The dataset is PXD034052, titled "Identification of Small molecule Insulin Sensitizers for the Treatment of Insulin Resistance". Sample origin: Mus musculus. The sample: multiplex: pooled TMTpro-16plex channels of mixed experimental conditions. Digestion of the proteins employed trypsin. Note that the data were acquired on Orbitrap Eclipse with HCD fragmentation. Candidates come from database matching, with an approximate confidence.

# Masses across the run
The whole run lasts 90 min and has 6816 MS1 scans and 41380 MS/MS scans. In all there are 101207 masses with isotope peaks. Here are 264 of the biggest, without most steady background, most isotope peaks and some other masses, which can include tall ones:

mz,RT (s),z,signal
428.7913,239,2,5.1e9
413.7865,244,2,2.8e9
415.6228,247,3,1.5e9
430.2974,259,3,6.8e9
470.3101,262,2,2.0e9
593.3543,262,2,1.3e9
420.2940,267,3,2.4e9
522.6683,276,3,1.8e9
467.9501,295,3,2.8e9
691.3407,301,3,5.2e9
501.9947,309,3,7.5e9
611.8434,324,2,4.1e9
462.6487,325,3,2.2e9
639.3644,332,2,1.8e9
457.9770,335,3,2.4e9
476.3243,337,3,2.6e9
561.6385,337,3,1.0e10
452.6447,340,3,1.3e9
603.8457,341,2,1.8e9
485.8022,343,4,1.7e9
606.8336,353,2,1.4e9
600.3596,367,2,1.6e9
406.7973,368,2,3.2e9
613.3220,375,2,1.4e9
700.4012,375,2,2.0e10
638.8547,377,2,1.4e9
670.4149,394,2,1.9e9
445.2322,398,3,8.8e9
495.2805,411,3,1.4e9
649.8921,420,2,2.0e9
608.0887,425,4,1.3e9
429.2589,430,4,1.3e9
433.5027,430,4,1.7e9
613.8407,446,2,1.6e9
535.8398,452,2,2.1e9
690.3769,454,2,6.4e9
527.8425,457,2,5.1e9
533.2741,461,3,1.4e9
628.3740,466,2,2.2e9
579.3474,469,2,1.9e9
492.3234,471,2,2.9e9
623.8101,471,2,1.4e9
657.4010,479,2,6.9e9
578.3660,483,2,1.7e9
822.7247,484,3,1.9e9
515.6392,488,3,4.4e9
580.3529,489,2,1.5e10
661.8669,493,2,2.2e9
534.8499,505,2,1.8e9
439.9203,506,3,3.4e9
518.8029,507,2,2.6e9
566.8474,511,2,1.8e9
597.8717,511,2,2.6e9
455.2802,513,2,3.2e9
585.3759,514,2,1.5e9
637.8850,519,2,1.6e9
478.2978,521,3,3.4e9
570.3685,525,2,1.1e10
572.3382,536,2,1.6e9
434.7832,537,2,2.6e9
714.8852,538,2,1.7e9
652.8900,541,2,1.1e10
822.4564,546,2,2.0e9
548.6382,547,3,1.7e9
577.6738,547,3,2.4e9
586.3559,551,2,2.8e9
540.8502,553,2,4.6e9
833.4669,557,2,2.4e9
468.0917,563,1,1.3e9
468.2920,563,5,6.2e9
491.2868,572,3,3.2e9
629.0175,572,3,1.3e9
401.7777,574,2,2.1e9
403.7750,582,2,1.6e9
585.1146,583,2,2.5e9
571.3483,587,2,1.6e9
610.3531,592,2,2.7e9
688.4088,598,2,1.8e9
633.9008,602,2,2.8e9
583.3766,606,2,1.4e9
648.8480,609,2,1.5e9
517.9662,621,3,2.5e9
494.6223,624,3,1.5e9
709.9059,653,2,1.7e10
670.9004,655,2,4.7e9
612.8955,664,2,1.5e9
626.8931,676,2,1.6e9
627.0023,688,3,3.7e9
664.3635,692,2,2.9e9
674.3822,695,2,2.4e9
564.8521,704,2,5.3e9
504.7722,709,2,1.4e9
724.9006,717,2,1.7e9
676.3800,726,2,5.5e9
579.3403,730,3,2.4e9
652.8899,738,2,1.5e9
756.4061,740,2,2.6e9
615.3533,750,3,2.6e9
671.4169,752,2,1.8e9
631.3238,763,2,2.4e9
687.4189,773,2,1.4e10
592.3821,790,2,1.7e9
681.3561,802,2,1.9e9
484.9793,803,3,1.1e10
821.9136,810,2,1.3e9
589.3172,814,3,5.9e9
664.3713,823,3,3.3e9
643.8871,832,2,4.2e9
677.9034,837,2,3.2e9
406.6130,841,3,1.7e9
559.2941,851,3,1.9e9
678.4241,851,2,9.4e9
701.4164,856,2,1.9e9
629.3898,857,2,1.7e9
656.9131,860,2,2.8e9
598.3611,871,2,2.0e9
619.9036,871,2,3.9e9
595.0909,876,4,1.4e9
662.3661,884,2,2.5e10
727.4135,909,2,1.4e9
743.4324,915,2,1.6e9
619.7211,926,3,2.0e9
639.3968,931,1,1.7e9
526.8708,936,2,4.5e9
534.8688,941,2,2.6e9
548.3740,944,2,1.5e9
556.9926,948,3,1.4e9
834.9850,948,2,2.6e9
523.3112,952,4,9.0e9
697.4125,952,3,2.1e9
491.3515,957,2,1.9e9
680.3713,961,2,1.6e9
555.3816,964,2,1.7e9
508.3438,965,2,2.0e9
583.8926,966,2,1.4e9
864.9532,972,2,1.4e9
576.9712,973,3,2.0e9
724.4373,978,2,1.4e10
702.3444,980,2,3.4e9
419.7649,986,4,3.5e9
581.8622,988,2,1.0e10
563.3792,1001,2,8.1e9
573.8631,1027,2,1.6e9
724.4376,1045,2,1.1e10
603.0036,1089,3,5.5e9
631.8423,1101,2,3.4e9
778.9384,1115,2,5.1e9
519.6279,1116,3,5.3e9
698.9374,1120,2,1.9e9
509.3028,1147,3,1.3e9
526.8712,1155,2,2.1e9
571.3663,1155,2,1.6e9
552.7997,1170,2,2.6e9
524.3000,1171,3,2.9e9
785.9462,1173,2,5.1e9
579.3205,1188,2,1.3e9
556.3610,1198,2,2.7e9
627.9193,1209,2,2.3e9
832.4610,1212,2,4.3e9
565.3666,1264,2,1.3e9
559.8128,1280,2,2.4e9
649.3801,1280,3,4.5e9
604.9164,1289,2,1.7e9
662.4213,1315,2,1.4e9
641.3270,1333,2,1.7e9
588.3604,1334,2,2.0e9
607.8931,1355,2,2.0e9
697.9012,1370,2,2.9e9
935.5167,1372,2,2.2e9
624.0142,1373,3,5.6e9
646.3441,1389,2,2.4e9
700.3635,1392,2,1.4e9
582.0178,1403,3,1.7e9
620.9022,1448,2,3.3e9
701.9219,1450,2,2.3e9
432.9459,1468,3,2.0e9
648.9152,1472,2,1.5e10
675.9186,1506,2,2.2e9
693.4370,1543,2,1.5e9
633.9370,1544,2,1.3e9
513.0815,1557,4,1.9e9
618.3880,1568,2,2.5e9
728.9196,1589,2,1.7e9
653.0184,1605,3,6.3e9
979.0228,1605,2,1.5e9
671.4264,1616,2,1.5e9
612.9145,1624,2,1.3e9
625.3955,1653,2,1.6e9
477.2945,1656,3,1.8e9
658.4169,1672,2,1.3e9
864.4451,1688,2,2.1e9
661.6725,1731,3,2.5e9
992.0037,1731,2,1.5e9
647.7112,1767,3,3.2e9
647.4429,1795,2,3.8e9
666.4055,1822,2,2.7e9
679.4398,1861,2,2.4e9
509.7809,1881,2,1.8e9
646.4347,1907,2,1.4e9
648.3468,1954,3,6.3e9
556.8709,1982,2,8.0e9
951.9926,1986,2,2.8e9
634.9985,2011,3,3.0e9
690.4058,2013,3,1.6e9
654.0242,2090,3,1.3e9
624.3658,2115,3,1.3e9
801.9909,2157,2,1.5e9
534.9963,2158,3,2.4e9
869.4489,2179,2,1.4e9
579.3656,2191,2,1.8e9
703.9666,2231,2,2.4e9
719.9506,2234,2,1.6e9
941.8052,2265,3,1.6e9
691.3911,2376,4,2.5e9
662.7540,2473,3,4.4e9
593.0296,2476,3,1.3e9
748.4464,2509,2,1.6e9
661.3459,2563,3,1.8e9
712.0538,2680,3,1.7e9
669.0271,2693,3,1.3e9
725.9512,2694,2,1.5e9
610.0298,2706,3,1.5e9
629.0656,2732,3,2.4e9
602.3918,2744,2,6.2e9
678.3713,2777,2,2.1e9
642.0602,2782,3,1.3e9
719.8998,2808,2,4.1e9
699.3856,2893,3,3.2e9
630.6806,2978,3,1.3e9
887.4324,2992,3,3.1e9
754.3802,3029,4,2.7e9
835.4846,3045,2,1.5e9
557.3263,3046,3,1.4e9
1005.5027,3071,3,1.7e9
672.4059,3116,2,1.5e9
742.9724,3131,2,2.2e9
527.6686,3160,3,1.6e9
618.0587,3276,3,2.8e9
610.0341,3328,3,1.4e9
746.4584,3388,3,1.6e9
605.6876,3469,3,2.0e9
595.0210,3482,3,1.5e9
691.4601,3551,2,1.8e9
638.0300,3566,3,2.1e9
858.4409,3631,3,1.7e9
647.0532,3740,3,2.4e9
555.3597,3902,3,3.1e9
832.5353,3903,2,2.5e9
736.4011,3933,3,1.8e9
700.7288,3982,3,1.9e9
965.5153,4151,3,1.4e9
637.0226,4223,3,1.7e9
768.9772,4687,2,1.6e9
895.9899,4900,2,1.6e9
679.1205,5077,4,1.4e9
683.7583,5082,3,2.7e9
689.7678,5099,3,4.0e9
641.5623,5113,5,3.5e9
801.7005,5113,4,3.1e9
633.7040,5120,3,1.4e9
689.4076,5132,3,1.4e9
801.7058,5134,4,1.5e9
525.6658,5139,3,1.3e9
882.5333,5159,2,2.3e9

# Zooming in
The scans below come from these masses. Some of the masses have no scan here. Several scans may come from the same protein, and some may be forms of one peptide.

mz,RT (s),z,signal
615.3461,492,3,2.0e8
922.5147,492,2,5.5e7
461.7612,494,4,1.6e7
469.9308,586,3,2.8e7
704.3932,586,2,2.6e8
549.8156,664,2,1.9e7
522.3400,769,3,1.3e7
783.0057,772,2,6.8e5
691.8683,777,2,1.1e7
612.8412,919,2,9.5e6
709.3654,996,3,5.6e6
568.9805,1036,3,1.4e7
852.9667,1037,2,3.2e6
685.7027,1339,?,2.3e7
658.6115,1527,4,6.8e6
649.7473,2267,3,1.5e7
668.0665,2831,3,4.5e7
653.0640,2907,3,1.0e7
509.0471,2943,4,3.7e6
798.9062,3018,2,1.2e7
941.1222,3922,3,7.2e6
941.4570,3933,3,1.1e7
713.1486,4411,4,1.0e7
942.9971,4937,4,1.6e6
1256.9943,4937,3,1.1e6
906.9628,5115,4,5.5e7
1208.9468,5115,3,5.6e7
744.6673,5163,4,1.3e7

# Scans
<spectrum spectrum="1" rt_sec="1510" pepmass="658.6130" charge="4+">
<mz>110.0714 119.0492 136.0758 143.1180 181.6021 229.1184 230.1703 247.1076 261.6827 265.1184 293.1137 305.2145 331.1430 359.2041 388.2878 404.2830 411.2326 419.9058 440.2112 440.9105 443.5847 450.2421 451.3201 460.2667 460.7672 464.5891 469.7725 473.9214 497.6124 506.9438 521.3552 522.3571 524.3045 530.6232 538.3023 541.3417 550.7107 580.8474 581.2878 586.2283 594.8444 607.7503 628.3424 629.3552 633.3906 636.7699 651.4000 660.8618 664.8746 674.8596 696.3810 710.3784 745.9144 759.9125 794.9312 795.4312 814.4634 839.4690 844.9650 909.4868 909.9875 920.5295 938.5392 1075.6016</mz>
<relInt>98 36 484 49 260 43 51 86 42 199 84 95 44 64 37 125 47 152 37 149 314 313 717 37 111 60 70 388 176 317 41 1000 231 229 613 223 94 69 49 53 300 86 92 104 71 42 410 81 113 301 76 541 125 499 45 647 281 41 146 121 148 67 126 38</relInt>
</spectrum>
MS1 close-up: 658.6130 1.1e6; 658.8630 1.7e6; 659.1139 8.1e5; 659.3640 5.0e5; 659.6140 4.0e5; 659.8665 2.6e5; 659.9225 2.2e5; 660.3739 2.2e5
Suggested sequence: [+304.2071]-VHPNSVHIC[+57.0215]AVAVEYEAK[+304.2071] - 99%
Matched peaks:
y1: 451.3201
y2: 522.3571
y2²⁺: 261.6827
y3: 651.4000
y4: 814.4634
b1: 404.2830
b2: 541.3417
b5: 839.4690
b6: 938.5392
b6²⁺: 469.7725
b7: 1075.6016
b7²⁺: 538.3023
b7³⁺: 359.2041
b8²⁺: 594.8444
b9²⁺: 674.8596
b9³⁺: 450.2421
b10²⁺: 710.3784
b10³⁺: 473.9214
b11²⁺: 759.9125
b11³⁺: 506.9438
b12²⁺: 795.4312
b12³⁺: 530.6232
b13²⁺: 844.9650
b14²⁺: 909.4868
y3-H2O: 633.3906
b5-H2O²⁺: 411.2326
b6-H2O: 920.5295
b6-H2O²⁺: 460.7672
int. VE: 229.1184
int. EY-CO: 265.1184
int. EY: 293.1137
int. C[+57.0215]AV: 331.1430
immonium H: 110.0714
immonium Y: 136.0758
intact tag: 305.2145
b14²⁺+i: 909.9875

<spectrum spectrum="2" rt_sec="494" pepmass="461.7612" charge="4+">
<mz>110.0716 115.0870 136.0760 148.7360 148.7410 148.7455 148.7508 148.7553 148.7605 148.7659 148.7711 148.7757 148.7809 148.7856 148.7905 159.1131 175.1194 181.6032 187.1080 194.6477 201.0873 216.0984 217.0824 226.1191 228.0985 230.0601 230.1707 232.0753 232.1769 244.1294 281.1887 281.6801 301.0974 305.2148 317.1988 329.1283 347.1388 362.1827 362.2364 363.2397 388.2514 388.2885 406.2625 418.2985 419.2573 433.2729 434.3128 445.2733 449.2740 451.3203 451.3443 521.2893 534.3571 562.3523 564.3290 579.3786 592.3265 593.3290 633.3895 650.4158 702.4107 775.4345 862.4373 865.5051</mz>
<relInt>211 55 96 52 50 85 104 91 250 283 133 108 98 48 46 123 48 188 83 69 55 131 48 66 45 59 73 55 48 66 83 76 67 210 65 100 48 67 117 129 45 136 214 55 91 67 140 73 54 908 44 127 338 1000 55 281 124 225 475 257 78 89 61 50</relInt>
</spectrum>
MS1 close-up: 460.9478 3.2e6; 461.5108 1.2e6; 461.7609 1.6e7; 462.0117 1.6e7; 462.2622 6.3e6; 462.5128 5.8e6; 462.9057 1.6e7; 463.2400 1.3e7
Suggested sequence: [+304.2071]-TGVAC[+57.0215]SVSQAQK[+304.2071] - 99%
Matched peaks:
y1: 451.3203
y2: 579.3786
y3: 650.4158
y5: 865.5051
b1: 406.2625
b3: 562.3523
b4: 633.3895
y2-NH3²⁺: 281.6801
y3-NH3²⁺: 317.1988
b2-H2O: 445.2733
b6-H2O: 862.4373
a3: 534.3571
int. SV-CO: 159.1131
int. SV: 187.1080
int. SQ: 216.0984
int. AC[+57.0215]: 232.0753
int. C[+57.0215]SV-H2O: 329.1283
int. C[+57.0215]SV: 347.1388
intact tag: 305.2148

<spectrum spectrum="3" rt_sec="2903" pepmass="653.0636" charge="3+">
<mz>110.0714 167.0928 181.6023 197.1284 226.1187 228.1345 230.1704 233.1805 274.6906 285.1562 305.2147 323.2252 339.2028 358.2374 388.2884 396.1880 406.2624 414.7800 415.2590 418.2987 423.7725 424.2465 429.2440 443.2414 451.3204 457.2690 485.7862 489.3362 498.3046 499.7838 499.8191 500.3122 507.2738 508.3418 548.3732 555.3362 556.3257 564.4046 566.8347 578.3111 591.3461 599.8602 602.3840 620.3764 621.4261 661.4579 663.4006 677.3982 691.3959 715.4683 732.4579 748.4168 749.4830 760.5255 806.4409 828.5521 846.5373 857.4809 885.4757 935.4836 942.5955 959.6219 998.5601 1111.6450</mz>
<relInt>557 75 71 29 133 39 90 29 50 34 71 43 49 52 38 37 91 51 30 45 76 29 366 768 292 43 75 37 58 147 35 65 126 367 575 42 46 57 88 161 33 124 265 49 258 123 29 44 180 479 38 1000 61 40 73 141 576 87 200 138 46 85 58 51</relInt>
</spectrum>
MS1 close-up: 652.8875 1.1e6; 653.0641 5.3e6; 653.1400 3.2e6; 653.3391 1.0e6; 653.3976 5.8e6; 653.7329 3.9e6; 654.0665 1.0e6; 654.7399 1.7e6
Suggested sequence: [+304.2071]-SDALGHILPQLGK[+304.2071] - 99%
Matched peaks:
y1: 451.3204
y2: 508.3418
y3: 621.4261
y4: 749.4830
y5: 846.5373
y5²⁺: 423.7725
y6: 959.6219
b2: 507.2738
b3: 578.3111
b4: 691.3959
b5: 748.4168
b6: 885.4757
b6²⁺: 443.2414
b7: 998.5601
b7²⁺: 499.7838
b8: 1111.6450
b8²⁺: 556.3257
y4-NH3: 732.4579
y5-NH3²⁺: 415.2590
y6-NH3: 942.5955
a4: 663.4006
a6: 857.4809
int. PQ: 226.1187
int. LPQ: 339.2028
immonium H: 110.0714
intact tag: 305.2147

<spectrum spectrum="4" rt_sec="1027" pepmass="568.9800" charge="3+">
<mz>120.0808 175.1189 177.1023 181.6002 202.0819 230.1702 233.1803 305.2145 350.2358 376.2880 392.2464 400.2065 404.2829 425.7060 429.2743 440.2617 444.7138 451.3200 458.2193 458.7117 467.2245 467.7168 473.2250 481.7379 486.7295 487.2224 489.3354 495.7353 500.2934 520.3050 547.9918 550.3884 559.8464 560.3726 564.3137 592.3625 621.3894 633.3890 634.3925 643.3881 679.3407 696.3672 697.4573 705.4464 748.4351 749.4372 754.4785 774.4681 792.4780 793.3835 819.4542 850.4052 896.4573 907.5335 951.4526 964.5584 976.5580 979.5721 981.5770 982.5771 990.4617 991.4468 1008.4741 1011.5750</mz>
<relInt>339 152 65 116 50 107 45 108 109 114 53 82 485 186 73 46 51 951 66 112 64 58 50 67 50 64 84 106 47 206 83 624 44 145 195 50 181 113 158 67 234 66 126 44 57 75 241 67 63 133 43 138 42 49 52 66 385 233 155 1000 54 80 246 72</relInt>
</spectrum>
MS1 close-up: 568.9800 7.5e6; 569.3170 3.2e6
Suggested sequence: [+304.2071]-VC[+57.0215]DNGTGFVK[+304.2071] - 99%
Matched peaks:
y1: 451.3200
y2: 550.3884
y3: 697.4573
y4: 754.4785
b1: 404.2829
b2: 564.3137
b3: 679.3407
b4: 793.3835
b5: 850.4052
b6: 951.4526
b7: 1008.4741
b7-H2O: 990.4617
b7-NH3: 991.4468
a1: 376.2880
immonium F: 120.0808
intact tag: 305.2145

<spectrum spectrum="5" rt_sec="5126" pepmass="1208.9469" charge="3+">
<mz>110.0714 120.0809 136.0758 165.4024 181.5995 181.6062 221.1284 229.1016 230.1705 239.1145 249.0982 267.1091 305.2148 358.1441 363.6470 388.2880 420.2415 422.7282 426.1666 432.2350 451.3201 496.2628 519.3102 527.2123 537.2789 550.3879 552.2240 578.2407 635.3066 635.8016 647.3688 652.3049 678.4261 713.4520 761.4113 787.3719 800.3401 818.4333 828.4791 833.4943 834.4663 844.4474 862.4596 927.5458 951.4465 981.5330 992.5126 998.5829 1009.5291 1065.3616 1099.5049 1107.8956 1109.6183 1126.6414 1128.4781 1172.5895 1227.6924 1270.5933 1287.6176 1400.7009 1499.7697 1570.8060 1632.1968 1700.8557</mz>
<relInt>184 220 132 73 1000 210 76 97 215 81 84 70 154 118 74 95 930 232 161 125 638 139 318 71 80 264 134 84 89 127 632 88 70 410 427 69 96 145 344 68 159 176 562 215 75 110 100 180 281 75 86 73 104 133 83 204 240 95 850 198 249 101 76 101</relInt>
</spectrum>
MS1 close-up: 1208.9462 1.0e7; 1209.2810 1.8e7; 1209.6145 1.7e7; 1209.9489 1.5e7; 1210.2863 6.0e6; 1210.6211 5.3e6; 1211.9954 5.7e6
Suggested sequence: [+304.2071]-DVQNTFYDIVAEFGPMEHTQAVDYVK[+304.2071] - 99%
Matched peaks:
y1: 451.3201
y2: 550.3879
y3: 713.4520
y4: 828.4791
y5: 927.5458
y6: 998.5829
y7: 1126.6414
y8: 1227.6924
b1: 420.2415
b2: 519.3102
b3: 647.3688
b4: 761.4113
b5: 862.4596
b6: 1009.5291
b7: 1172.5895
b8: 1287.6176
b9: 1400.7009
b10: 1499.7697
b11: 1570.8060
y7-NH3: 1109.6183
b5-H2O: 844.4474
b8-NH3: 1270.5933
a5: 834.4663
a6: 981.5330
int. PM: 229.1016
int. HT: 239.1145
int. EH-H2O: 249.0982
int. EH: 267.1091
int. PME: 358.1441
int. FYD: 426.1666
int. TFYD: 527.2123
immonium H: 110.0714
immonium F: 120.0809
immonium Y: 136.0758
intact tag: 305.2148

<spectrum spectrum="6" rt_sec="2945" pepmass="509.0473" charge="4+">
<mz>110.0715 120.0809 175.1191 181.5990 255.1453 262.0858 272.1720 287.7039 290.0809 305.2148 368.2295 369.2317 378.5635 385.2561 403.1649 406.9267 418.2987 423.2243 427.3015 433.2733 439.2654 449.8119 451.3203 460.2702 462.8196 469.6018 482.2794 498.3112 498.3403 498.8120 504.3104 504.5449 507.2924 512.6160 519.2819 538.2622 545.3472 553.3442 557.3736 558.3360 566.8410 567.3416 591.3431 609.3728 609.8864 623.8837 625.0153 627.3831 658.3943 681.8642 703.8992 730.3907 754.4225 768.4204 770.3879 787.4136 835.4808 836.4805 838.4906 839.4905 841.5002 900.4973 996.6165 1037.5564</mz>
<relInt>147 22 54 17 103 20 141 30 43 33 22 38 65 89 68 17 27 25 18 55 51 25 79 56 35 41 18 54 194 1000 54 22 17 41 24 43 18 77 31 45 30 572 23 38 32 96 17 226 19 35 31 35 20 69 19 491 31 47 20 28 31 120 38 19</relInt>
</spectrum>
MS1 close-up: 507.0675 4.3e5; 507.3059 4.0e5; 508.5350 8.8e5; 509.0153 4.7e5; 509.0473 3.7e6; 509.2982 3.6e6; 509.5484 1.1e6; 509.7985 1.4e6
Suggested sequence: [+304.2071]-LRPPIDHLC[+57.0215]ELLPR - 99%
Matched peaks:
y1: 175.1191
y2: 272.1720
y3: 385.2561
y4: 498.3403
y5: 627.3831
y6: 787.4136
y7: 900.4973
y8: 1037.5564
y8²⁺: 519.2819
y11²⁺: 681.8642
y12²⁺: 730.3907
b1: 418.2987
b2²⁺: 287.7039
b6: 996.6165
b6²⁺: 498.8120
b7²⁺: 567.3416
b7³⁺: 378.5635
b8²⁺: 623.8837
b9²⁺: 703.8992
b9³⁺: 469.6018
b10²⁺: 768.4204
b10³⁺: 512.6160
y2-NH3: 255.1453
y3-NH3: 368.2295
y5-H2O: 609.3728
y6-NH3: 770.3879
b2-NH3: 557.3736
b7-H2O²⁺: 558.3360
precursor-H2O⁴⁺: 504.5449
int. C[+57.0215]E-CO: 262.0858
int. C[+57.0215]E: 290.0809
int. LC[+57.0215]E: 403.1649
int. PPID: 423.2243
immonium H: 110.0715
intact tag: 305.2148

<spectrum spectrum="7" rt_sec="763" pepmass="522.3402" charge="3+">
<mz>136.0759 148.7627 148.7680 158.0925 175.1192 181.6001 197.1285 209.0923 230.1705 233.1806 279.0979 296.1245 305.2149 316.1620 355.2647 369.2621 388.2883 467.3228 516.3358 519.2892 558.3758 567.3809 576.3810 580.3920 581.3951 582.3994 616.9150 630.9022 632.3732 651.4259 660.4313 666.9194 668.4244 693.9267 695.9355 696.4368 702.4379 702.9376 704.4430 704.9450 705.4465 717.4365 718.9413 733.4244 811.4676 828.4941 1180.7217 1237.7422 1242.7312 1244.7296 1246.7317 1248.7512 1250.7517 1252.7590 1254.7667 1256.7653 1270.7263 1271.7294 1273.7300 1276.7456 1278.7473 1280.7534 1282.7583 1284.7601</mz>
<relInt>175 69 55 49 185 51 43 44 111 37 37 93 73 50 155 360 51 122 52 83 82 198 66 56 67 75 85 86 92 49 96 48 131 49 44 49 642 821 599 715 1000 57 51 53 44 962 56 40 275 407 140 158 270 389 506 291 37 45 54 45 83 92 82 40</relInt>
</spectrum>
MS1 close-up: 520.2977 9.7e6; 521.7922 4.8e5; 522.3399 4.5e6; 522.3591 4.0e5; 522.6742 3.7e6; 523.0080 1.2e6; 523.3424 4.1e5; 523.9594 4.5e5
Suggested sequence: [+304.2071]-K[+304.2071]PVLSVSAR - 99%
Matched peaks:
y1: 175.1192
y5: 519.2892
y6: 632.3732
y8: 828.4941
b1²⁺: 369.2621
b3²⁺: 467.3228
b5²⁺: 567.3809
b6²⁺: 616.9150
b7²⁺: 660.4313
y1-NH3: 158.0925
y3-NH3: 316.1620
y8-NH3: 811.4676
b5-H2O²⁺: 558.3758
b7-H2O²⁺: 651.4259
precursor-H2O³⁺: 516.3358
intact tag: 305.2149

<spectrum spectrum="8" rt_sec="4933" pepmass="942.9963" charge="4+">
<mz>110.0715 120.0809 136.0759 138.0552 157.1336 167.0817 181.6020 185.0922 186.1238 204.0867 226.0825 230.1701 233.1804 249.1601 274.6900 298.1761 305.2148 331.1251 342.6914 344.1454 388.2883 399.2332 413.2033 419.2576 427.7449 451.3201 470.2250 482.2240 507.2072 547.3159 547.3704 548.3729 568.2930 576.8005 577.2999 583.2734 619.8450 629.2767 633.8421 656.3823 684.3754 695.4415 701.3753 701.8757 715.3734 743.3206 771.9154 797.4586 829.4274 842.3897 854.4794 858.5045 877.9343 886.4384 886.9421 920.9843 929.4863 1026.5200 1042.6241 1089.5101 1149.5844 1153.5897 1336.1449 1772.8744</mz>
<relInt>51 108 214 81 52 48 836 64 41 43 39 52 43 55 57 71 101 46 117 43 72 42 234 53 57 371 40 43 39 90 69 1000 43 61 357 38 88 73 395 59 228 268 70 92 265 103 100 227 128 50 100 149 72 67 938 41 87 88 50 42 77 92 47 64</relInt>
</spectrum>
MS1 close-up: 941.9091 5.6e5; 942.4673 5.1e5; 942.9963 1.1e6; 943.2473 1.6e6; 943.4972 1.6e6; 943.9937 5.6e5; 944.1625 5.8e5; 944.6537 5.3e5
Suggested sequence: [+304.2071]-NQHLGPSDIYLDDLPSLDSENVALYFPK[+304.2071] - 99%
Matched peaks:
y1: 451.3201
y2: 548.3729
y2²⁺: 274.6900
y3: 695.4415
y4: 858.5045
y6: 1042.6241
b1: 419.2576
b2: 547.3159
b3: 684.3754
b3²⁺: 342.6914
b4: 797.4586
b4²⁺: 399.2332
b5: 854.4794
b5²⁺: 427.7449
b8: 1153.5897
b8²⁺: 577.2999
b9²⁺: 633.8421
b10²⁺: 715.3734
b11²⁺: 771.9154
b12²⁺: 829.4274
b13: 1772.8744
b13²⁺: 886.9421
b18²⁺: 1149.5844
b8-H2O²⁺: 568.2930
b13-H2O²⁺: 877.9343
b16-H2O²⁺: 1026.5200
a3: 656.3823
int. PS-H2O: 167.0817
int. PS: 185.0922
int. LPS: 298.1761
int. SEN: 331.1251
int. LDD: 344.1454
int. PSDI: 413.2033
int. YLDD: 507.2072
int. PSLDSE: 629.2767
immonium H: 110.0715
immonium F: 120.0809
immonium Y: 136.0759
intact tag: 305.2148

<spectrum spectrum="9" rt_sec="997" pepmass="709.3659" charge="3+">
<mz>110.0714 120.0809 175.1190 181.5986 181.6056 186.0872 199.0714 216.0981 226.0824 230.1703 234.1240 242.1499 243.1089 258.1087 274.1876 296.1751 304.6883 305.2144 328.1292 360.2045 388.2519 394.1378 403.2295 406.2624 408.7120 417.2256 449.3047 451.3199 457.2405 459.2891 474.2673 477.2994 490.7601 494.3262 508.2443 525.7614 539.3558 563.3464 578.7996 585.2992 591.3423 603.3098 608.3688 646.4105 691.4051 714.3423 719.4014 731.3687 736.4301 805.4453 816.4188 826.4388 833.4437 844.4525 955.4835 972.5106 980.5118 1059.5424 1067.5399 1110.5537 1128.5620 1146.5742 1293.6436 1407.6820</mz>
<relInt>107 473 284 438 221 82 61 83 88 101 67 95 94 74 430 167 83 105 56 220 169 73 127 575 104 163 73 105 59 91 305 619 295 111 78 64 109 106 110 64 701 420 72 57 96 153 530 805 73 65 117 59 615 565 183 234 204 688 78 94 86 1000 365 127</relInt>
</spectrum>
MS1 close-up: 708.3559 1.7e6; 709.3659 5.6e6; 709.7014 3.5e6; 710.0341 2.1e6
Suggested sequence: [+304.2071]-TANQNFSSQLQEAEVR - 99%
Matched peaks:
y1: 175.1190
y2: 274.1876
y3: 403.2295
y4: 474.2673
y5: 603.3098
y6: 731.3687
y7: 844.4525
y8: 972.5106
y9: 1059.5424
y10: 1146.5742
y11: 1293.6436
y12: 1407.6820
b1: 406.2624
b2: 477.2994
b3: 591.3423
b4: 719.4014
b5: 833.4437
b6: 980.5118
b7: 1067.5399
y4-NH3: 457.2405
y5-H2O: 585.2992
y6-NH3: 714.3423
y7-H2O: 826.4388
y8-NH3: 955.4835
y10-H2O: 1128.5620
b2-H2O: 459.2891
b5-NH3: 816.4188
a2: 449.3047
a3: 563.3464
a4: 691.4051
a5: 805.4453
int. AN: 186.0872
int. SQ: 216.0981
int. QL: 242.1499
int. NQ: 243.1089
int. QE: 258.1087
immonium F: 120.0809
intact tag: 305.2144

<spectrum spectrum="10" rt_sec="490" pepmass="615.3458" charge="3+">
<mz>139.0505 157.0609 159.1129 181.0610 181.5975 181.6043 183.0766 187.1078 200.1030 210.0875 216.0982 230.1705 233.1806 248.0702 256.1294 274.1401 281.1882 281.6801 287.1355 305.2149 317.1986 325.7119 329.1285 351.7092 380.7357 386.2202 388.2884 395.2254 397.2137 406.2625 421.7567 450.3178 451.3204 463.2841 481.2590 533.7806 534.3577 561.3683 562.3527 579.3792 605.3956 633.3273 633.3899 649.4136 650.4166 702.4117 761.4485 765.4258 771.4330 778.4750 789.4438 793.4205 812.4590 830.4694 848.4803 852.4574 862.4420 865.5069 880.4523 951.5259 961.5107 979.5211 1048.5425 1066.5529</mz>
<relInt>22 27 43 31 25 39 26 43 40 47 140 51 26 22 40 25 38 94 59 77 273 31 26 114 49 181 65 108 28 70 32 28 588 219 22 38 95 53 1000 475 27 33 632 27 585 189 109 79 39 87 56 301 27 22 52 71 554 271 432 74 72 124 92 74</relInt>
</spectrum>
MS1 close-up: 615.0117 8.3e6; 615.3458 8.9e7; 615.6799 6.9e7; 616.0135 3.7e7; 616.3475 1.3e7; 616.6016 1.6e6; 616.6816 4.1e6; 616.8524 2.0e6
Same neutral mass as scan 2, in a different charge state and at about the same time. Shared peaks include scan 2's b1, b3, b4, y1, y2, y3 and y5.
Suggested sequence: [+304.2071]-TGVAC[+57.0215]SVSQAQK[+304.2071] - 99%
Matched peaks:
y1: 451.3204
y2: 579.3792
y3: 650.4166
y3²⁺: 325.7119
y4: 778.4750
y5: 865.5069
b1: 406.2625
b2: 463.2841
b3: 562.3527
b4: 633.3899
b5: 793.4205
b6: 880.4523
b7: 979.5211
b8: 1066.5529
y2-H2O: 561.3683
y2-NH3²⁺: 281.6801
y3-NH3²⁺: 317.1986
y4-NH3: 761.4485
y5-NH3: 848.4803
y9-NH3²⁺: 633.3273
b6-H2O: 862.4420
b7-H2O: 961.5107
b8-H2O: 1048.5425
a3: 534.3577
a4: 605.3956
a5: 765.4258
a6: 852.4574
a7: 951.5259
int. SV-CO: 159.1129
int. SV: 187.1078
int. QA: 200.1030
int. SQ: 216.0982
int. C[+57.0215]S: 248.0702
int. SVS-H2O: 256.1294
int. SVS: 274.1401
int. SQA: 287.1355
intact tag: 305.2149

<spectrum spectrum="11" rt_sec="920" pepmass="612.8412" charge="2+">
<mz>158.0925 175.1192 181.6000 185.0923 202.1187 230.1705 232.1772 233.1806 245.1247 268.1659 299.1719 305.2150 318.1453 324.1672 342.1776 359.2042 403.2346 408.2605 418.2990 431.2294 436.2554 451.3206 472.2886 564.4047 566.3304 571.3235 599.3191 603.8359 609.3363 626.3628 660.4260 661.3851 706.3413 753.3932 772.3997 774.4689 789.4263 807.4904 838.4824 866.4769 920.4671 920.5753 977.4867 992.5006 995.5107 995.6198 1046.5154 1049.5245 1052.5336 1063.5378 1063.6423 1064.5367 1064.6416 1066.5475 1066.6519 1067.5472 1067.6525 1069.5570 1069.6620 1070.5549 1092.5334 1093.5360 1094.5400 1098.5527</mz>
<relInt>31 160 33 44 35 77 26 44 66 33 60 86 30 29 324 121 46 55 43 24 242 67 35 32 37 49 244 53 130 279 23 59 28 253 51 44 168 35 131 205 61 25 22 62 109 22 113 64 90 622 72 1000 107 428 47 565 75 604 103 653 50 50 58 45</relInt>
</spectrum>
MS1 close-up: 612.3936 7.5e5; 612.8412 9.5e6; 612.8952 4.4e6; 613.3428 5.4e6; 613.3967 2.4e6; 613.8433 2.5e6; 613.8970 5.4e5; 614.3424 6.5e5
Suggested sequence: [+304.2071]-MYPGLPSR - 98%
Matched peaks:
y1: 175.1192
y3: 359.2042
y4: 472.2886
y6: 626.3628
y7: 789.4263
b1: 436.2554
b2: 599.3191
b4: 753.3932
b5: 866.4769
y1-NH3: 158.0925
y2-NH3: 245.1247
y3-NH3: 342.1776
y6-NH3: 609.3363
y7-NH3: 772.3997
a1: 408.2605
a2: 571.3235
a5: 838.4824
precursor-H2O²⁺: 603.8359
int. PGL: 268.1659
int. YPG: 318.1453
int. YPGL: 431.2294
intact tag: 305.2150

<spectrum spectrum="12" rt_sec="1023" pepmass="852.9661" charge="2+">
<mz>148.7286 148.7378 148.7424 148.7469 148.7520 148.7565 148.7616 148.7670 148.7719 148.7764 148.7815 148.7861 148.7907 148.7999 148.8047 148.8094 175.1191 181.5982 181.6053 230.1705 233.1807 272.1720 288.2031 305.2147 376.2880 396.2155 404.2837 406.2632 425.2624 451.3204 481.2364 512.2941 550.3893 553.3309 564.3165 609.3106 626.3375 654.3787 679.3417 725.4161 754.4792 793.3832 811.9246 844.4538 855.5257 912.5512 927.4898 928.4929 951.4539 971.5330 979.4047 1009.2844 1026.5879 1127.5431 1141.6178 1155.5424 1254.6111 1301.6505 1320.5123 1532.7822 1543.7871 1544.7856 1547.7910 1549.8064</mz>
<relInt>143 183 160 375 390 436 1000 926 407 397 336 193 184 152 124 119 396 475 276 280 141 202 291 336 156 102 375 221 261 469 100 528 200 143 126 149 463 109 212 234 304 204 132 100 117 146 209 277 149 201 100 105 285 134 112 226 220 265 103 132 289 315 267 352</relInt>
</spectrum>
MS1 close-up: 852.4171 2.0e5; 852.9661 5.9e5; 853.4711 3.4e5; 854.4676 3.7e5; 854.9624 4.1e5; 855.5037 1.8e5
The same neutral mass as scan 4, at another charge and at about the same time. Shared peaks include that scan's b1, b2, b3, b4, b6, y1, y2 and y4.
Suggested sequence: [+304.2071]-VC[+57.0215]DNGTGFVK[+304.2071] - 99%
Matched peaks:
y1: 451.3204
y2: 550.3893
y4: 754.4792
y5: 855.5257
y6: 912.5512
y7: 1026.5879
y8: 1141.6178
y9: 1301.6505
b1: 404.2837
b2: 564.3165
b3: 679.3417
b4: 793.3832
b6: 951.4539
b8: 1155.5424
b9: 1254.6111
a1: 376.2880
a8: 1127.5431
precursor-NH3²⁺: 844.4538
intact tag: 305.2147

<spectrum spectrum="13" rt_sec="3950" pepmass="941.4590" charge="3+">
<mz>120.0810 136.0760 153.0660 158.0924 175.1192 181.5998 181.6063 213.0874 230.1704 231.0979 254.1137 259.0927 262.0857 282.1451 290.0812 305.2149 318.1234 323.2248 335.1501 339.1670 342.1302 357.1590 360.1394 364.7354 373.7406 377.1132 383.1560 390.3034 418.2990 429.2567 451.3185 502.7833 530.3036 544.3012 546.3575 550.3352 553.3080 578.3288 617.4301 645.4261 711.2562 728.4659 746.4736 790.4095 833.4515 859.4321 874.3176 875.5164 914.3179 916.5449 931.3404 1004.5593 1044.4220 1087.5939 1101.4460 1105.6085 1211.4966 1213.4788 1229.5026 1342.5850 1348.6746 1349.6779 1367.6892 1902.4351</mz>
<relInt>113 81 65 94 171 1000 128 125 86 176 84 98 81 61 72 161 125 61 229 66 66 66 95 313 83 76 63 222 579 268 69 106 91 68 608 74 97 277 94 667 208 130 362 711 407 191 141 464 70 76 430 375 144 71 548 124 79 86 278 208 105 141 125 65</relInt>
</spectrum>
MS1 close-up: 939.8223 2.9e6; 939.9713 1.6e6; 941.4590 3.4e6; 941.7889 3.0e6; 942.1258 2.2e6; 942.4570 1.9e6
Suggested sequence: [+304.2071]-IQVTEETC[+57.0215]TILQGLGYSC[+57.0215]EC[+57.0215]R as its M+1 isotope - 99%
Matched peaks:
y1: 175.1192
y2: 335.1501
y5: 711.2562
y6: 874.3176
y7: 931.3404
y8: 1044.4220
y9: 1101.4460
y10: 1229.5026
y11: 1342.5850
b1: 418.2990
b2: 546.3575
b3: 645.4261
b4: 746.4736
b5: 875.5164
b6: 1004.5593
b7: 1105.6085
y1-NH3: 158.0924
y2-NH3: 318.1234
y7-NH3: 914.3179
y10-H2O: 1211.4966
b4-H2O: 728.4659
b7-H2O: 1087.5939
b9-H2O: 1348.6746
a1: 390.3034
a3: 617.4301
int. TE-H2O: 213.0874
int. TE: 231.0979
int. EE: 259.0927
int. TC[+57.0215]: 262.0857
int. C[+57.0215]E: 290.0812
int. TEE-H2O: 342.1302
int. TEE: 360.1394
int. SC[+57.0215]E: 377.1132
immonium Y: 136.0760
intact tag: 305.2149
b9-H2O+i: 1349.6779

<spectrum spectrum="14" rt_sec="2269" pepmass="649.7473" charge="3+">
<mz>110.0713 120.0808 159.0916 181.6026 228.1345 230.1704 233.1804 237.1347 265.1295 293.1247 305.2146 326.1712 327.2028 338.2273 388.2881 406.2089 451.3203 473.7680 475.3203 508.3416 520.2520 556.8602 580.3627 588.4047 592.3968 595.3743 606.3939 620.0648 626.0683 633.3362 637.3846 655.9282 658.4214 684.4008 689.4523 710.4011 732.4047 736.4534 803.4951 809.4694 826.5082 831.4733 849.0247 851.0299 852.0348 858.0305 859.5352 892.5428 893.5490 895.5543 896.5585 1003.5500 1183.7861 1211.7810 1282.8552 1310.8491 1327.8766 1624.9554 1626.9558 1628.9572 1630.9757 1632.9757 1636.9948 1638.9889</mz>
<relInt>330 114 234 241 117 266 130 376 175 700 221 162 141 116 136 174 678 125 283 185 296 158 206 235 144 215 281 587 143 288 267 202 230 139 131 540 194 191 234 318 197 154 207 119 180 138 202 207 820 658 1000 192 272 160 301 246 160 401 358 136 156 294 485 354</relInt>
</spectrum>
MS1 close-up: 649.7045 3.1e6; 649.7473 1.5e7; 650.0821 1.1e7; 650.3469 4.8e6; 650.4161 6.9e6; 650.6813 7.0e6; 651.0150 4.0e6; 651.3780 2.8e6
Suggested sequence: [+304.2071]-TLRPALVGVVK[+304.2071]DA - 90%
Matched peaks:
y3: 637.3846
y4: 736.4534
y6: 892.5428
b3²⁺: 338.2273
b8²⁺: 556.8602
b9: 1211.7810
b9²⁺: 606.3939
b10: 1310.8491
b10²⁺: 655.9282
b3-NH3: 658.4214
b5-NH3: 826.5082
a9: 1183.7861
a10: 1282.8552
intact tag: 305.2146

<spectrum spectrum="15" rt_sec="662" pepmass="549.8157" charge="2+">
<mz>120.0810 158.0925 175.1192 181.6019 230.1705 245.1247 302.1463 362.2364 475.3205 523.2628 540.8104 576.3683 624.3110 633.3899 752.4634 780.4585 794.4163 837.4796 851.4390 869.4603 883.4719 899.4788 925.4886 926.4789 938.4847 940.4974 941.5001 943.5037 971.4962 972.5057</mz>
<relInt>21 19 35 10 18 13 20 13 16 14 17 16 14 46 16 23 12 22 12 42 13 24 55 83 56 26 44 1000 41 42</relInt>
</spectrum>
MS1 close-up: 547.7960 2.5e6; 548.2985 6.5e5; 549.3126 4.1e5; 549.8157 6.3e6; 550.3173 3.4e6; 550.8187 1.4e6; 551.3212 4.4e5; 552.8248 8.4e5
Suggested sequence: [+304.2071]-GLTGFGSR - 99%
Matched peaks:
y1: 175.1192
y5: 523.2628
y6: 624.3110
b1: 362.2364
b2: 475.3205
b3: 576.3683
b4: 633.3899
b5: 780.4585
b6: 837.4796
y1-NH3: 158.0925
y2-NH3: 245.1247
y3-NH3: 302.1463
a5: 752.4634
precursor-H2O²⁺: 540.8104
immonium F: 120.0810

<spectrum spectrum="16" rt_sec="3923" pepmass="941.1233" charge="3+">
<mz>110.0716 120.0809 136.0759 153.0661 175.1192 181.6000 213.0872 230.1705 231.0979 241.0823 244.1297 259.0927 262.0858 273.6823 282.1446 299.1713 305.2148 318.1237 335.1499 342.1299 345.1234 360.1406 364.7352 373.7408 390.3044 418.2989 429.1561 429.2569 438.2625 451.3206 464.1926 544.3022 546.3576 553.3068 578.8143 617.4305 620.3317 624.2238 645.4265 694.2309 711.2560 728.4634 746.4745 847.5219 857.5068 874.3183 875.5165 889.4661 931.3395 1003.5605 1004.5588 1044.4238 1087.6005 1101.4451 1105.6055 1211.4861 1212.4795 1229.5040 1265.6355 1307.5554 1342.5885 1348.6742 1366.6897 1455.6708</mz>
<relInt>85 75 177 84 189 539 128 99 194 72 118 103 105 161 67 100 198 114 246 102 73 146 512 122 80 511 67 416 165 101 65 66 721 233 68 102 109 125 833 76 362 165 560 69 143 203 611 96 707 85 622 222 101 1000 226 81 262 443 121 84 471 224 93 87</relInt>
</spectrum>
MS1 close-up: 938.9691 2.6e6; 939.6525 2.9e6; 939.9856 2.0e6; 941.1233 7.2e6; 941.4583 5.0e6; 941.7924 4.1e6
Suggested sequence: [+304.2071]-IQVTEETC[+57.0215]TILQGLGYSC[+57.0215]EC[+57.0215]R - 99%
Matched peaks:
y1: 175.1192
y2: 335.1499
y3: 464.1926
y4: 624.2238
y5: 711.2560
y6: 874.3183
y7: 931.3395
y8: 1044.4238
y9: 1101.4451
y10: 1229.5040
y11: 1342.5885
y12: 1455.6708
b1: 418.2989
b2: 546.3576
b3: 645.4265
b4: 746.4745
b5: 875.5165
b6: 1004.5588
b7: 1105.6055
b8: 1265.6355
b9: 1366.6897
y2-NH3: 318.1237
y5-NH3: 694.2309
y10-H2O: 1211.4861
y10-NH3: 1212.4795
b4-H2O: 728.4634
b5-H2O: 857.5068
b7-H2O: 1087.6005
b9-H2O: 1348.6742
a1: 390.3044
a3: 617.4305
a5: 847.5219
int. TE-H2O: 213.0872
int. TE: 231.0979
int. EE-H2O: 241.0823
int. EE: 259.0927
int. TC[+57.0215]: 262.0858
int. LQG: 299.1713
int. TEE-H2O: 342.1299
int. TEE: 360.1406
immonium Y: 136.0759
intact tag: 305.2148

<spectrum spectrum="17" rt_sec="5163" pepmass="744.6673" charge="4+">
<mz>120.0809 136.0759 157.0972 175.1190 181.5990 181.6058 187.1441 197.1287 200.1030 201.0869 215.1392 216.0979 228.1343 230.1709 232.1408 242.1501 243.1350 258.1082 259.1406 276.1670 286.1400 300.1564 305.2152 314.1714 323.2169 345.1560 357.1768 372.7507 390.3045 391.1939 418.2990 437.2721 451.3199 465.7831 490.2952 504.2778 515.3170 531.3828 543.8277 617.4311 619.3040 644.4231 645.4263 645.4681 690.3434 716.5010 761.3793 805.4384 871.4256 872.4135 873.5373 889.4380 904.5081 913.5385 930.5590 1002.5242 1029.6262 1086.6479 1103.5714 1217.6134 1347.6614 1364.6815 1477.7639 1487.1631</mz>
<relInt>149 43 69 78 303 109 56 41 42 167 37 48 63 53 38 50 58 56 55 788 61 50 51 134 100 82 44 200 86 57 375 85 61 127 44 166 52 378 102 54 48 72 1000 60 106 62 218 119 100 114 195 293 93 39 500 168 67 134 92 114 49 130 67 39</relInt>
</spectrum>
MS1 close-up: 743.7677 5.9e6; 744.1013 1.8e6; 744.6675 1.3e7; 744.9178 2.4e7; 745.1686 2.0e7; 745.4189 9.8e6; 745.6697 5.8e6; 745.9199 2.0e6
Suggested sequence: [+304.2071]-LINVEGVGVAELLFNTIQAADIDTR - 99%
Matched peaks:
y1: 175.1190
y2: 276.1670
y3: 391.1939
y4: 504.2778
y5: 619.3040
y6: 690.3434
y7: 761.3793
y8: 889.4380
y9: 1002.5242
y10: 1103.5714
y11: 1217.6134
y12: 1364.6815
y13: 1477.7639
b1: 418.2990
b2: 531.3828
b3: 645.4263
b5: 873.5373
b6: 930.5590
b7: 1029.6262
b8: 1086.6479
y2-NH3: 259.1406
y8-H2O: 871.4256
y8-NH3: 872.4135
y12-NH3: 1347.6614
b6-NH3: 913.5385
a1: 390.3045
a3: 617.4311
int. GV: 157.0972
int. TI-CO: 187.1441
int. TI-H2O: 197.1287
int. QA: 200.1030
int. AE: 201.0869
int. TI: 215.1392
int. NT: 216.0979
int. IN: 228.1343
int. IQ: 242.1501
int. EL: 243.1350
int. AAD: 258.1082
int. VEG: 286.1400
int. VAE: 300.1564
int. AEL: 314.1714
int. GVAE: 357.1768
immonium F: 120.0809
intact tag: 305.2152

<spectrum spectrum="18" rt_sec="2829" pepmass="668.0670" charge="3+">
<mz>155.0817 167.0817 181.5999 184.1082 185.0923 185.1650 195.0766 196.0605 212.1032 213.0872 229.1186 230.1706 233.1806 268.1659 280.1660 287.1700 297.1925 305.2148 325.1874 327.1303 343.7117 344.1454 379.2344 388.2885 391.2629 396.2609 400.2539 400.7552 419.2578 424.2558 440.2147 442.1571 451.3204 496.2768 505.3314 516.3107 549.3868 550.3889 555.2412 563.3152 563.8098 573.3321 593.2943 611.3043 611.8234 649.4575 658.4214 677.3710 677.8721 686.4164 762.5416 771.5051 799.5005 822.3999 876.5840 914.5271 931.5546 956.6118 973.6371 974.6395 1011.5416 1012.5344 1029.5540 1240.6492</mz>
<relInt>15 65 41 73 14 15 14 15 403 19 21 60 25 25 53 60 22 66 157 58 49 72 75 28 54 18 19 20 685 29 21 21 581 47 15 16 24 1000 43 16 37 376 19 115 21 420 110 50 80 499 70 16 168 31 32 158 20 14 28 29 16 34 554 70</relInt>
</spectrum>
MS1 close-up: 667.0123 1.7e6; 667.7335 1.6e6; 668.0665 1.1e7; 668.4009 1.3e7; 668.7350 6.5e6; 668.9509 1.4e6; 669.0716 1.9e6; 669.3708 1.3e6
Suggested sequence: [+304.2071]-NPGLLDDPNLVVK[+304.2071] - 99%
Matched peaks:
y1: 451.3204
y2: 550.3889
y3: 649.4575
y4: 762.5416
y5: 876.5840
y6: 973.6371
b1: 419.2578
b2: 516.3107
b3: 573.3321
b4: 686.4164
b5: 799.5005
b6: 914.5271
b7: 1029.5540
b9: 1240.6492
y6-NH3: 956.6118
b7-H2O: 1011.5416
b7-NH3: 1012.5344
a1: 391.2629
a4: 658.4214
a5: 771.5051
int. PG: 155.0817
int. PN-CO: 184.1082
int. DP-CO: 185.0923
int. PN: 212.1032
int. DP: 213.0872
int. LD: 229.1186
int. PGL: 268.1659
int. PNL: 325.1874
int. DPN: 327.1303
int. LDD: 344.1454
int. PNLV: 424.2558
int. DPNL: 440.2147
int. DDPN: 442.1571
int. PGLLD: 496.2768
int. PGLLDD: 611.3043
intact tag: 305.2148
y6+i: 974.6395

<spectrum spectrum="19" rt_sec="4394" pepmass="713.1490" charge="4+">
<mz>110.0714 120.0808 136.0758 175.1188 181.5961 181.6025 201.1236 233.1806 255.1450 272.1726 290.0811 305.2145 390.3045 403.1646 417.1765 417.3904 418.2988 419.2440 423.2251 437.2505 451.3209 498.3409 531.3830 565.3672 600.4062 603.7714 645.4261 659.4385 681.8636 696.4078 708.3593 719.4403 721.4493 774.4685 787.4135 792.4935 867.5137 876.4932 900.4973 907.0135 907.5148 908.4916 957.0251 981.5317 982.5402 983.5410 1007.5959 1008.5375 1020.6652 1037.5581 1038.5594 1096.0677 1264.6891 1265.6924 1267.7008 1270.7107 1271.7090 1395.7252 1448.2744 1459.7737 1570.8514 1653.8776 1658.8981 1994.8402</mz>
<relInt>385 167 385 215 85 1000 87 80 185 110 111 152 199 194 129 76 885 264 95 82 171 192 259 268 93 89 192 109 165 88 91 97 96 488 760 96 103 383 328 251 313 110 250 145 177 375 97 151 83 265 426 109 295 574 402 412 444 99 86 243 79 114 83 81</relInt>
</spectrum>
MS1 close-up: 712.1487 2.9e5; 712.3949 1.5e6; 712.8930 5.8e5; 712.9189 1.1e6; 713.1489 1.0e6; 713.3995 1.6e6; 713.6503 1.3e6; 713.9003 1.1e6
Compared with scan 6, this peptide measures about 816.41 Da heavier. Recurring here: scan 6's b1, y1, y2, y4, y6, y7, y8 and y11²⁺. Shifted by that mass, divided by the ion's charge: that scan's b6²⁺ to 907.0135 (b13²⁺ here).
Suggested sequence: [+304.2071]-ILQDYPSLRPPIDHLC[+57.0215]ELLPR - 99%
Matched peaks:
y1: 175.1188
y2: 272.1726
y4: 498.3409
y6: 787.4135
y7: 900.4973
y8: 1037.5581
y11²⁺: 681.8636
y12: 1459.7737
y15²⁺: 908.4916
y16²⁺: 957.0251
y17²⁺: 1038.5594
y18²⁺: 1096.0677
b1: 418.2988
b2: 531.3830
b3: 659.4385
b4: 774.4685
b13²⁺: 907.0135
y2-NH3: 255.1450
a1: 390.3045
int. SL: 201.1236
int. C[+57.0215]E: 290.0811
int. LC[+57.0215]E: 403.1646
int. PPID: 423.2251
immonium H: 110.0714
immonium Y: 136.0758
intact tag: 305.2145
b13²⁺+i: 907.5148

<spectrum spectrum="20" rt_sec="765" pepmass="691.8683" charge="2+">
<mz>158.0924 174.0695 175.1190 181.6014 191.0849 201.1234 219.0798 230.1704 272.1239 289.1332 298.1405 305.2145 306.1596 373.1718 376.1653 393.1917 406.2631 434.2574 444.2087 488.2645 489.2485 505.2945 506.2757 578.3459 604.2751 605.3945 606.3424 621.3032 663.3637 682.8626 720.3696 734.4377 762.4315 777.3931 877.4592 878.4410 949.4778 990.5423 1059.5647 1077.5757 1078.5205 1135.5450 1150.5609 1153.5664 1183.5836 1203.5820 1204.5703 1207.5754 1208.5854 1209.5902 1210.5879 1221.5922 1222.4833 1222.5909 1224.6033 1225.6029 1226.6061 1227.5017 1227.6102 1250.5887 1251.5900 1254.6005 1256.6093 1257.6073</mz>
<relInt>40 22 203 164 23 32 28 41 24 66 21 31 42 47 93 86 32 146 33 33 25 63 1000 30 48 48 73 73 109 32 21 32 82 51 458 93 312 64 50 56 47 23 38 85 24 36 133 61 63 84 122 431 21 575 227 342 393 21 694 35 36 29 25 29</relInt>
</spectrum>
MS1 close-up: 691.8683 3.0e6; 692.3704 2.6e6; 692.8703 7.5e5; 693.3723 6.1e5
Suggested sequence: [+304.2071]-EATGVDISMR - 99%
Matched peaks:
y1: 175.1190
y2: 306.1596
y3: 393.1917
y4: 506.2757
y5: 621.3032
y6: 720.3696
y7: 777.3931
y8: 878.4410
y9: 949.4778
b1: 434.2574
b2: 505.2945
b3: 606.3424
b4: 663.3637
b5: 762.4315
b6: 877.4592
b7: 990.5423
b8: 1077.5757
y1-NH3: 158.0924
y2-NH3: 289.1332
y3-NH3: 376.1653
y4-H2O: 488.2645
y4-NH3: 489.2485
y5-NH3: 604.2751
b8-H2O: 1059.5647
a1: 406.2631
a3: 578.3459
a5: 734.4377
precursor-H2O²⁺: 682.8626
int. SM-CO: 191.0849
int. IS: 201.1234
int. SM: 219.0798
int. GVD: 272.1239
int. TGVD: 373.1718
intact tag: 305.2145

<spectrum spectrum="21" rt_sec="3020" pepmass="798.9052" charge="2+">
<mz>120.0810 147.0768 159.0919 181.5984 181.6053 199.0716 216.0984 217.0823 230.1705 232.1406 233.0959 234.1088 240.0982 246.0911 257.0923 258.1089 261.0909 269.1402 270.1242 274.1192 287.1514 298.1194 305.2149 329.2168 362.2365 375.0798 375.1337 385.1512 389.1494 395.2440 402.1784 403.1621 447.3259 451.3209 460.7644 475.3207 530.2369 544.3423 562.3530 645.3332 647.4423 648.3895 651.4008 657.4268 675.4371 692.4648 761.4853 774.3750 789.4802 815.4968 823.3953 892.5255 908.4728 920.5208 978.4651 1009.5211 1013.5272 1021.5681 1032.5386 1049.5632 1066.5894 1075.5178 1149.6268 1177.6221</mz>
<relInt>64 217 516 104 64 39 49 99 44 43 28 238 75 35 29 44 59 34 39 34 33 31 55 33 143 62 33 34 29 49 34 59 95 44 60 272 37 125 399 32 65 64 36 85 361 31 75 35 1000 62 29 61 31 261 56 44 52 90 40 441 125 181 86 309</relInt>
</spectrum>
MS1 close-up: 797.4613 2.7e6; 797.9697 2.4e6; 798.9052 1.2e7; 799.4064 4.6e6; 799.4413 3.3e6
Suggested sequence: [+304.2071]-GISLNMEQWSQ - 99%
Matched peaks:
y1: 147.0768
y2: 234.1088
b1: 362.2365
b2: 475.3207
b3: 562.3530
b4: 675.4371
b5: 789.4802
b6: 920.5208
b7: 1049.5632
b8: 1177.6221
y2-H2O: 216.0984
y2-NH3: 217.0823
y3-H2O: 402.1784
y3-NH3: 403.1621
y4-H2O: 530.2369
b3-H2O: 544.3423
b4-H2O: 657.4268
b7-NH3: 1032.5386
a2: 447.3259
a4: 647.4423
a5: 761.4853
a6: 892.5255
a7: 1021.5681
a8: 1149.6268
int. ME-CO: 233.0959
int. EQ-H2O: 240.0982
int. NM: 246.0911
int. EQ: 258.1089
int. ME: 261.0909
int. WS: 274.1192
int. NME: 375.1337
int. MEQ: 389.1494
immonium W: 159.0919
intact tag: 305.2149

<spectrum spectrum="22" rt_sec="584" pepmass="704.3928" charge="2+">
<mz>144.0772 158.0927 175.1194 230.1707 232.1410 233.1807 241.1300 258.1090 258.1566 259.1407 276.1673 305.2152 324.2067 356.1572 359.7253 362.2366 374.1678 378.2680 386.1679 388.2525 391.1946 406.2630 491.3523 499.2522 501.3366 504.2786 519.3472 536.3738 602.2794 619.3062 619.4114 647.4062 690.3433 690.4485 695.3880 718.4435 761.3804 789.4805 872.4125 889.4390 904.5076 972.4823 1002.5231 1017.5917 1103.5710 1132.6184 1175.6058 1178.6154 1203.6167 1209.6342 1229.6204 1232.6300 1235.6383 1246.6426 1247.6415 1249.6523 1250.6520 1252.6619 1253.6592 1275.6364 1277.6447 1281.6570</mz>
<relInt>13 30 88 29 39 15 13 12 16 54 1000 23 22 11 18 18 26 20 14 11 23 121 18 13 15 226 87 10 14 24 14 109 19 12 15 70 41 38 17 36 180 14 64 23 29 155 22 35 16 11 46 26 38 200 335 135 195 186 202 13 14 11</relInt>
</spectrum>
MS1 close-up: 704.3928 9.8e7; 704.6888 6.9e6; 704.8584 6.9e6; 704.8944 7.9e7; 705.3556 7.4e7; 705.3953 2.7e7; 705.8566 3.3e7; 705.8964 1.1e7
Against scan 17, the neutral mass is about 1567.87 Da lighter. Recurring here: that scan's y2, y3, y4, y5, y6, y7, y8 and y9.
Suggested sequence: [+304.2071]-TIQAADIDTR - 99%
Matched peaks:
y1: 175.1194
y2: 276.1673
y3: 391.1946
y4: 504.2786
y5: 619.3062
y6: 690.3433
y7: 761.3804
y8: 889.4390
y9: 1002.5231
b1: 406.2630
b2: 519.3472
b3: 647.4062
b4: 718.4435
b5: 789.4805
b6: 904.5076
b7: 1017.5917
b8: 1132.6184
y1-NH3: 158.0927
y2-H2O: 258.1566
y2-NH3: 259.1407
y3-NH3: 374.1678
y5-NH3: 602.2794
y8-NH3: 872.4125
b2-H2O: 501.3366
a1: 378.2680
a2: 491.3523
a3: 619.4114
a4: 690.4485
precursor-H2O²⁺: 695.3880
int. AAD: 258.1090
int. QAAD: 386.1679
intact tag: 305.2152

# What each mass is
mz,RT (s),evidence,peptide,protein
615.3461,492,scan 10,[+304.2071]-TGVAC[+57.0215]SVSQAQK[+304.2071],Rpl9
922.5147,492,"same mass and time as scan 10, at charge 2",[+304.2071]-TGVAC[+57.0215]SVSQAQK[+304.2071],Rpl9
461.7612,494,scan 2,[+304.2071]-TGVAC[+57.0215]SVSQAQK[+304.2071],Rpl9
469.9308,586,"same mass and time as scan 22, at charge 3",[+304.2071]-TIQAADIDTR,Actr2
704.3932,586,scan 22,[+304.2071]-TIQAADIDTR,Actr2
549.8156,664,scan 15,[+304.2071]-GLTGFGSR,-
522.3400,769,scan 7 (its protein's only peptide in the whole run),[+304.2071]-K[+304.2071]PVLSVSAR,Cinp (rests on one peptide)
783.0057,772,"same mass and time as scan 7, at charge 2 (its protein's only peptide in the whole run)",[+304.2071]-K[+304.2071]PVLSVSAR,Cinp (rests on one peptide)
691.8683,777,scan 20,[+304.2071]-EATGVDISMR,Adcy7
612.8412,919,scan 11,[+304.2071]-MYPGLPSR,Actr2
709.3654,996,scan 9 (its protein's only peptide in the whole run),[+304.2071]-TANQNFSSQLQEAEVR,Dmpk (rests on one peptide)
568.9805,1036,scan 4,[+304.2071]-VC[+57.0215]DNGTGFVK[+304.2071],Actr2
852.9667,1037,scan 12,[+304.2071]-VC[+57.0215]DNGTGFVK[+304.2071],Actr2
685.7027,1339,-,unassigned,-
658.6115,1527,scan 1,[+304.2071]-VHPNSVHIC[+57.0215]AVAVEYEAK[+304.2071],Por
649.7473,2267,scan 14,[+304.2071]-TLRPALVGVVK[+304.2071]DA,Grpel1
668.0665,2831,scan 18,[+304.2071]-NPGLLDDPNLVVK[+304.2071],Lpin3
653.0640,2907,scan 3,[+304.2071]-SDALGHILPQLGK[+304.2071],Lpin3
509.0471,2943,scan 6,[+304.2071]-LRPPIDHLC[+57.0215]ELLPR,Por
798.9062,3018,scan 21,[+304.2071]-GISLNMEQWSQ,Sub1
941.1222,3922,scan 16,[+304.2071]-IQVTEETC[+57.0215]TILQGLGYSC[+57.0215]EC[+57.0215]R,Adcy7
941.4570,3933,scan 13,[+304.2071]-IQVTEETC[+57.0215]TILQGLGYSC[+57.0215]EC[+57.0215]R as its M+1 isotope,Adcy7
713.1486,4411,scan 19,[+304.2071]-ILQDYPSLRPPIDHLC[+57.0215]ELLPR,Por
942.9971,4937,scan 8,[+304.2071]-NQHLGPSDIYLDDLPSLDSENVALYFPK[+304.2071],Lpin3
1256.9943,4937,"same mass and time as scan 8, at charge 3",[+304.2071]-NQHLGPSDIYLDDLPSLDSENVALYFPK[+304.2071],Lpin3
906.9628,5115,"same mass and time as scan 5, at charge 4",[+304.2071]-DVQNTFYDIVAEFGPMEHTQAVDYVK[+304.2071],Por
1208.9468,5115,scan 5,[+304.2071]-DVQNTFYDIVAEFGPMEHTQAVDYVK[+304.2071],Por
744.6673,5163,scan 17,[+304.2071]-LINVEGVGVAELLFNTIQAADIDTR,Actr2

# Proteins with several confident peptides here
- Scans 1, 5, 6 and 19: 4 peptides of NADPH--cytochrome P450 reductase (Por, P37040). These scans cover residues 430-450, 464-481 and 639-664 of its 678 residues.
- Scans 3, 8 and 18: 3 peptides of Phosphatidate phosphatase LPIN3 (Lpin3, Q99PI4). These scans cover residues 370-397, 467-479 and 649-661 of its 848 residues.
- Scans 4, 11, 12, 17 and 22: 4 peptides of Actin-related protein 2 (Actr2, P61161). These scans cover residues 10-19, 270-294 and 309-316 of its 394 residues.
- Scans 13, 16 and 20: 2 peptides of Adenylate cyclase type 7 (Adcy7, P51829). These scans cover residues 365-374 and 1050-1070 of its 1099 residues.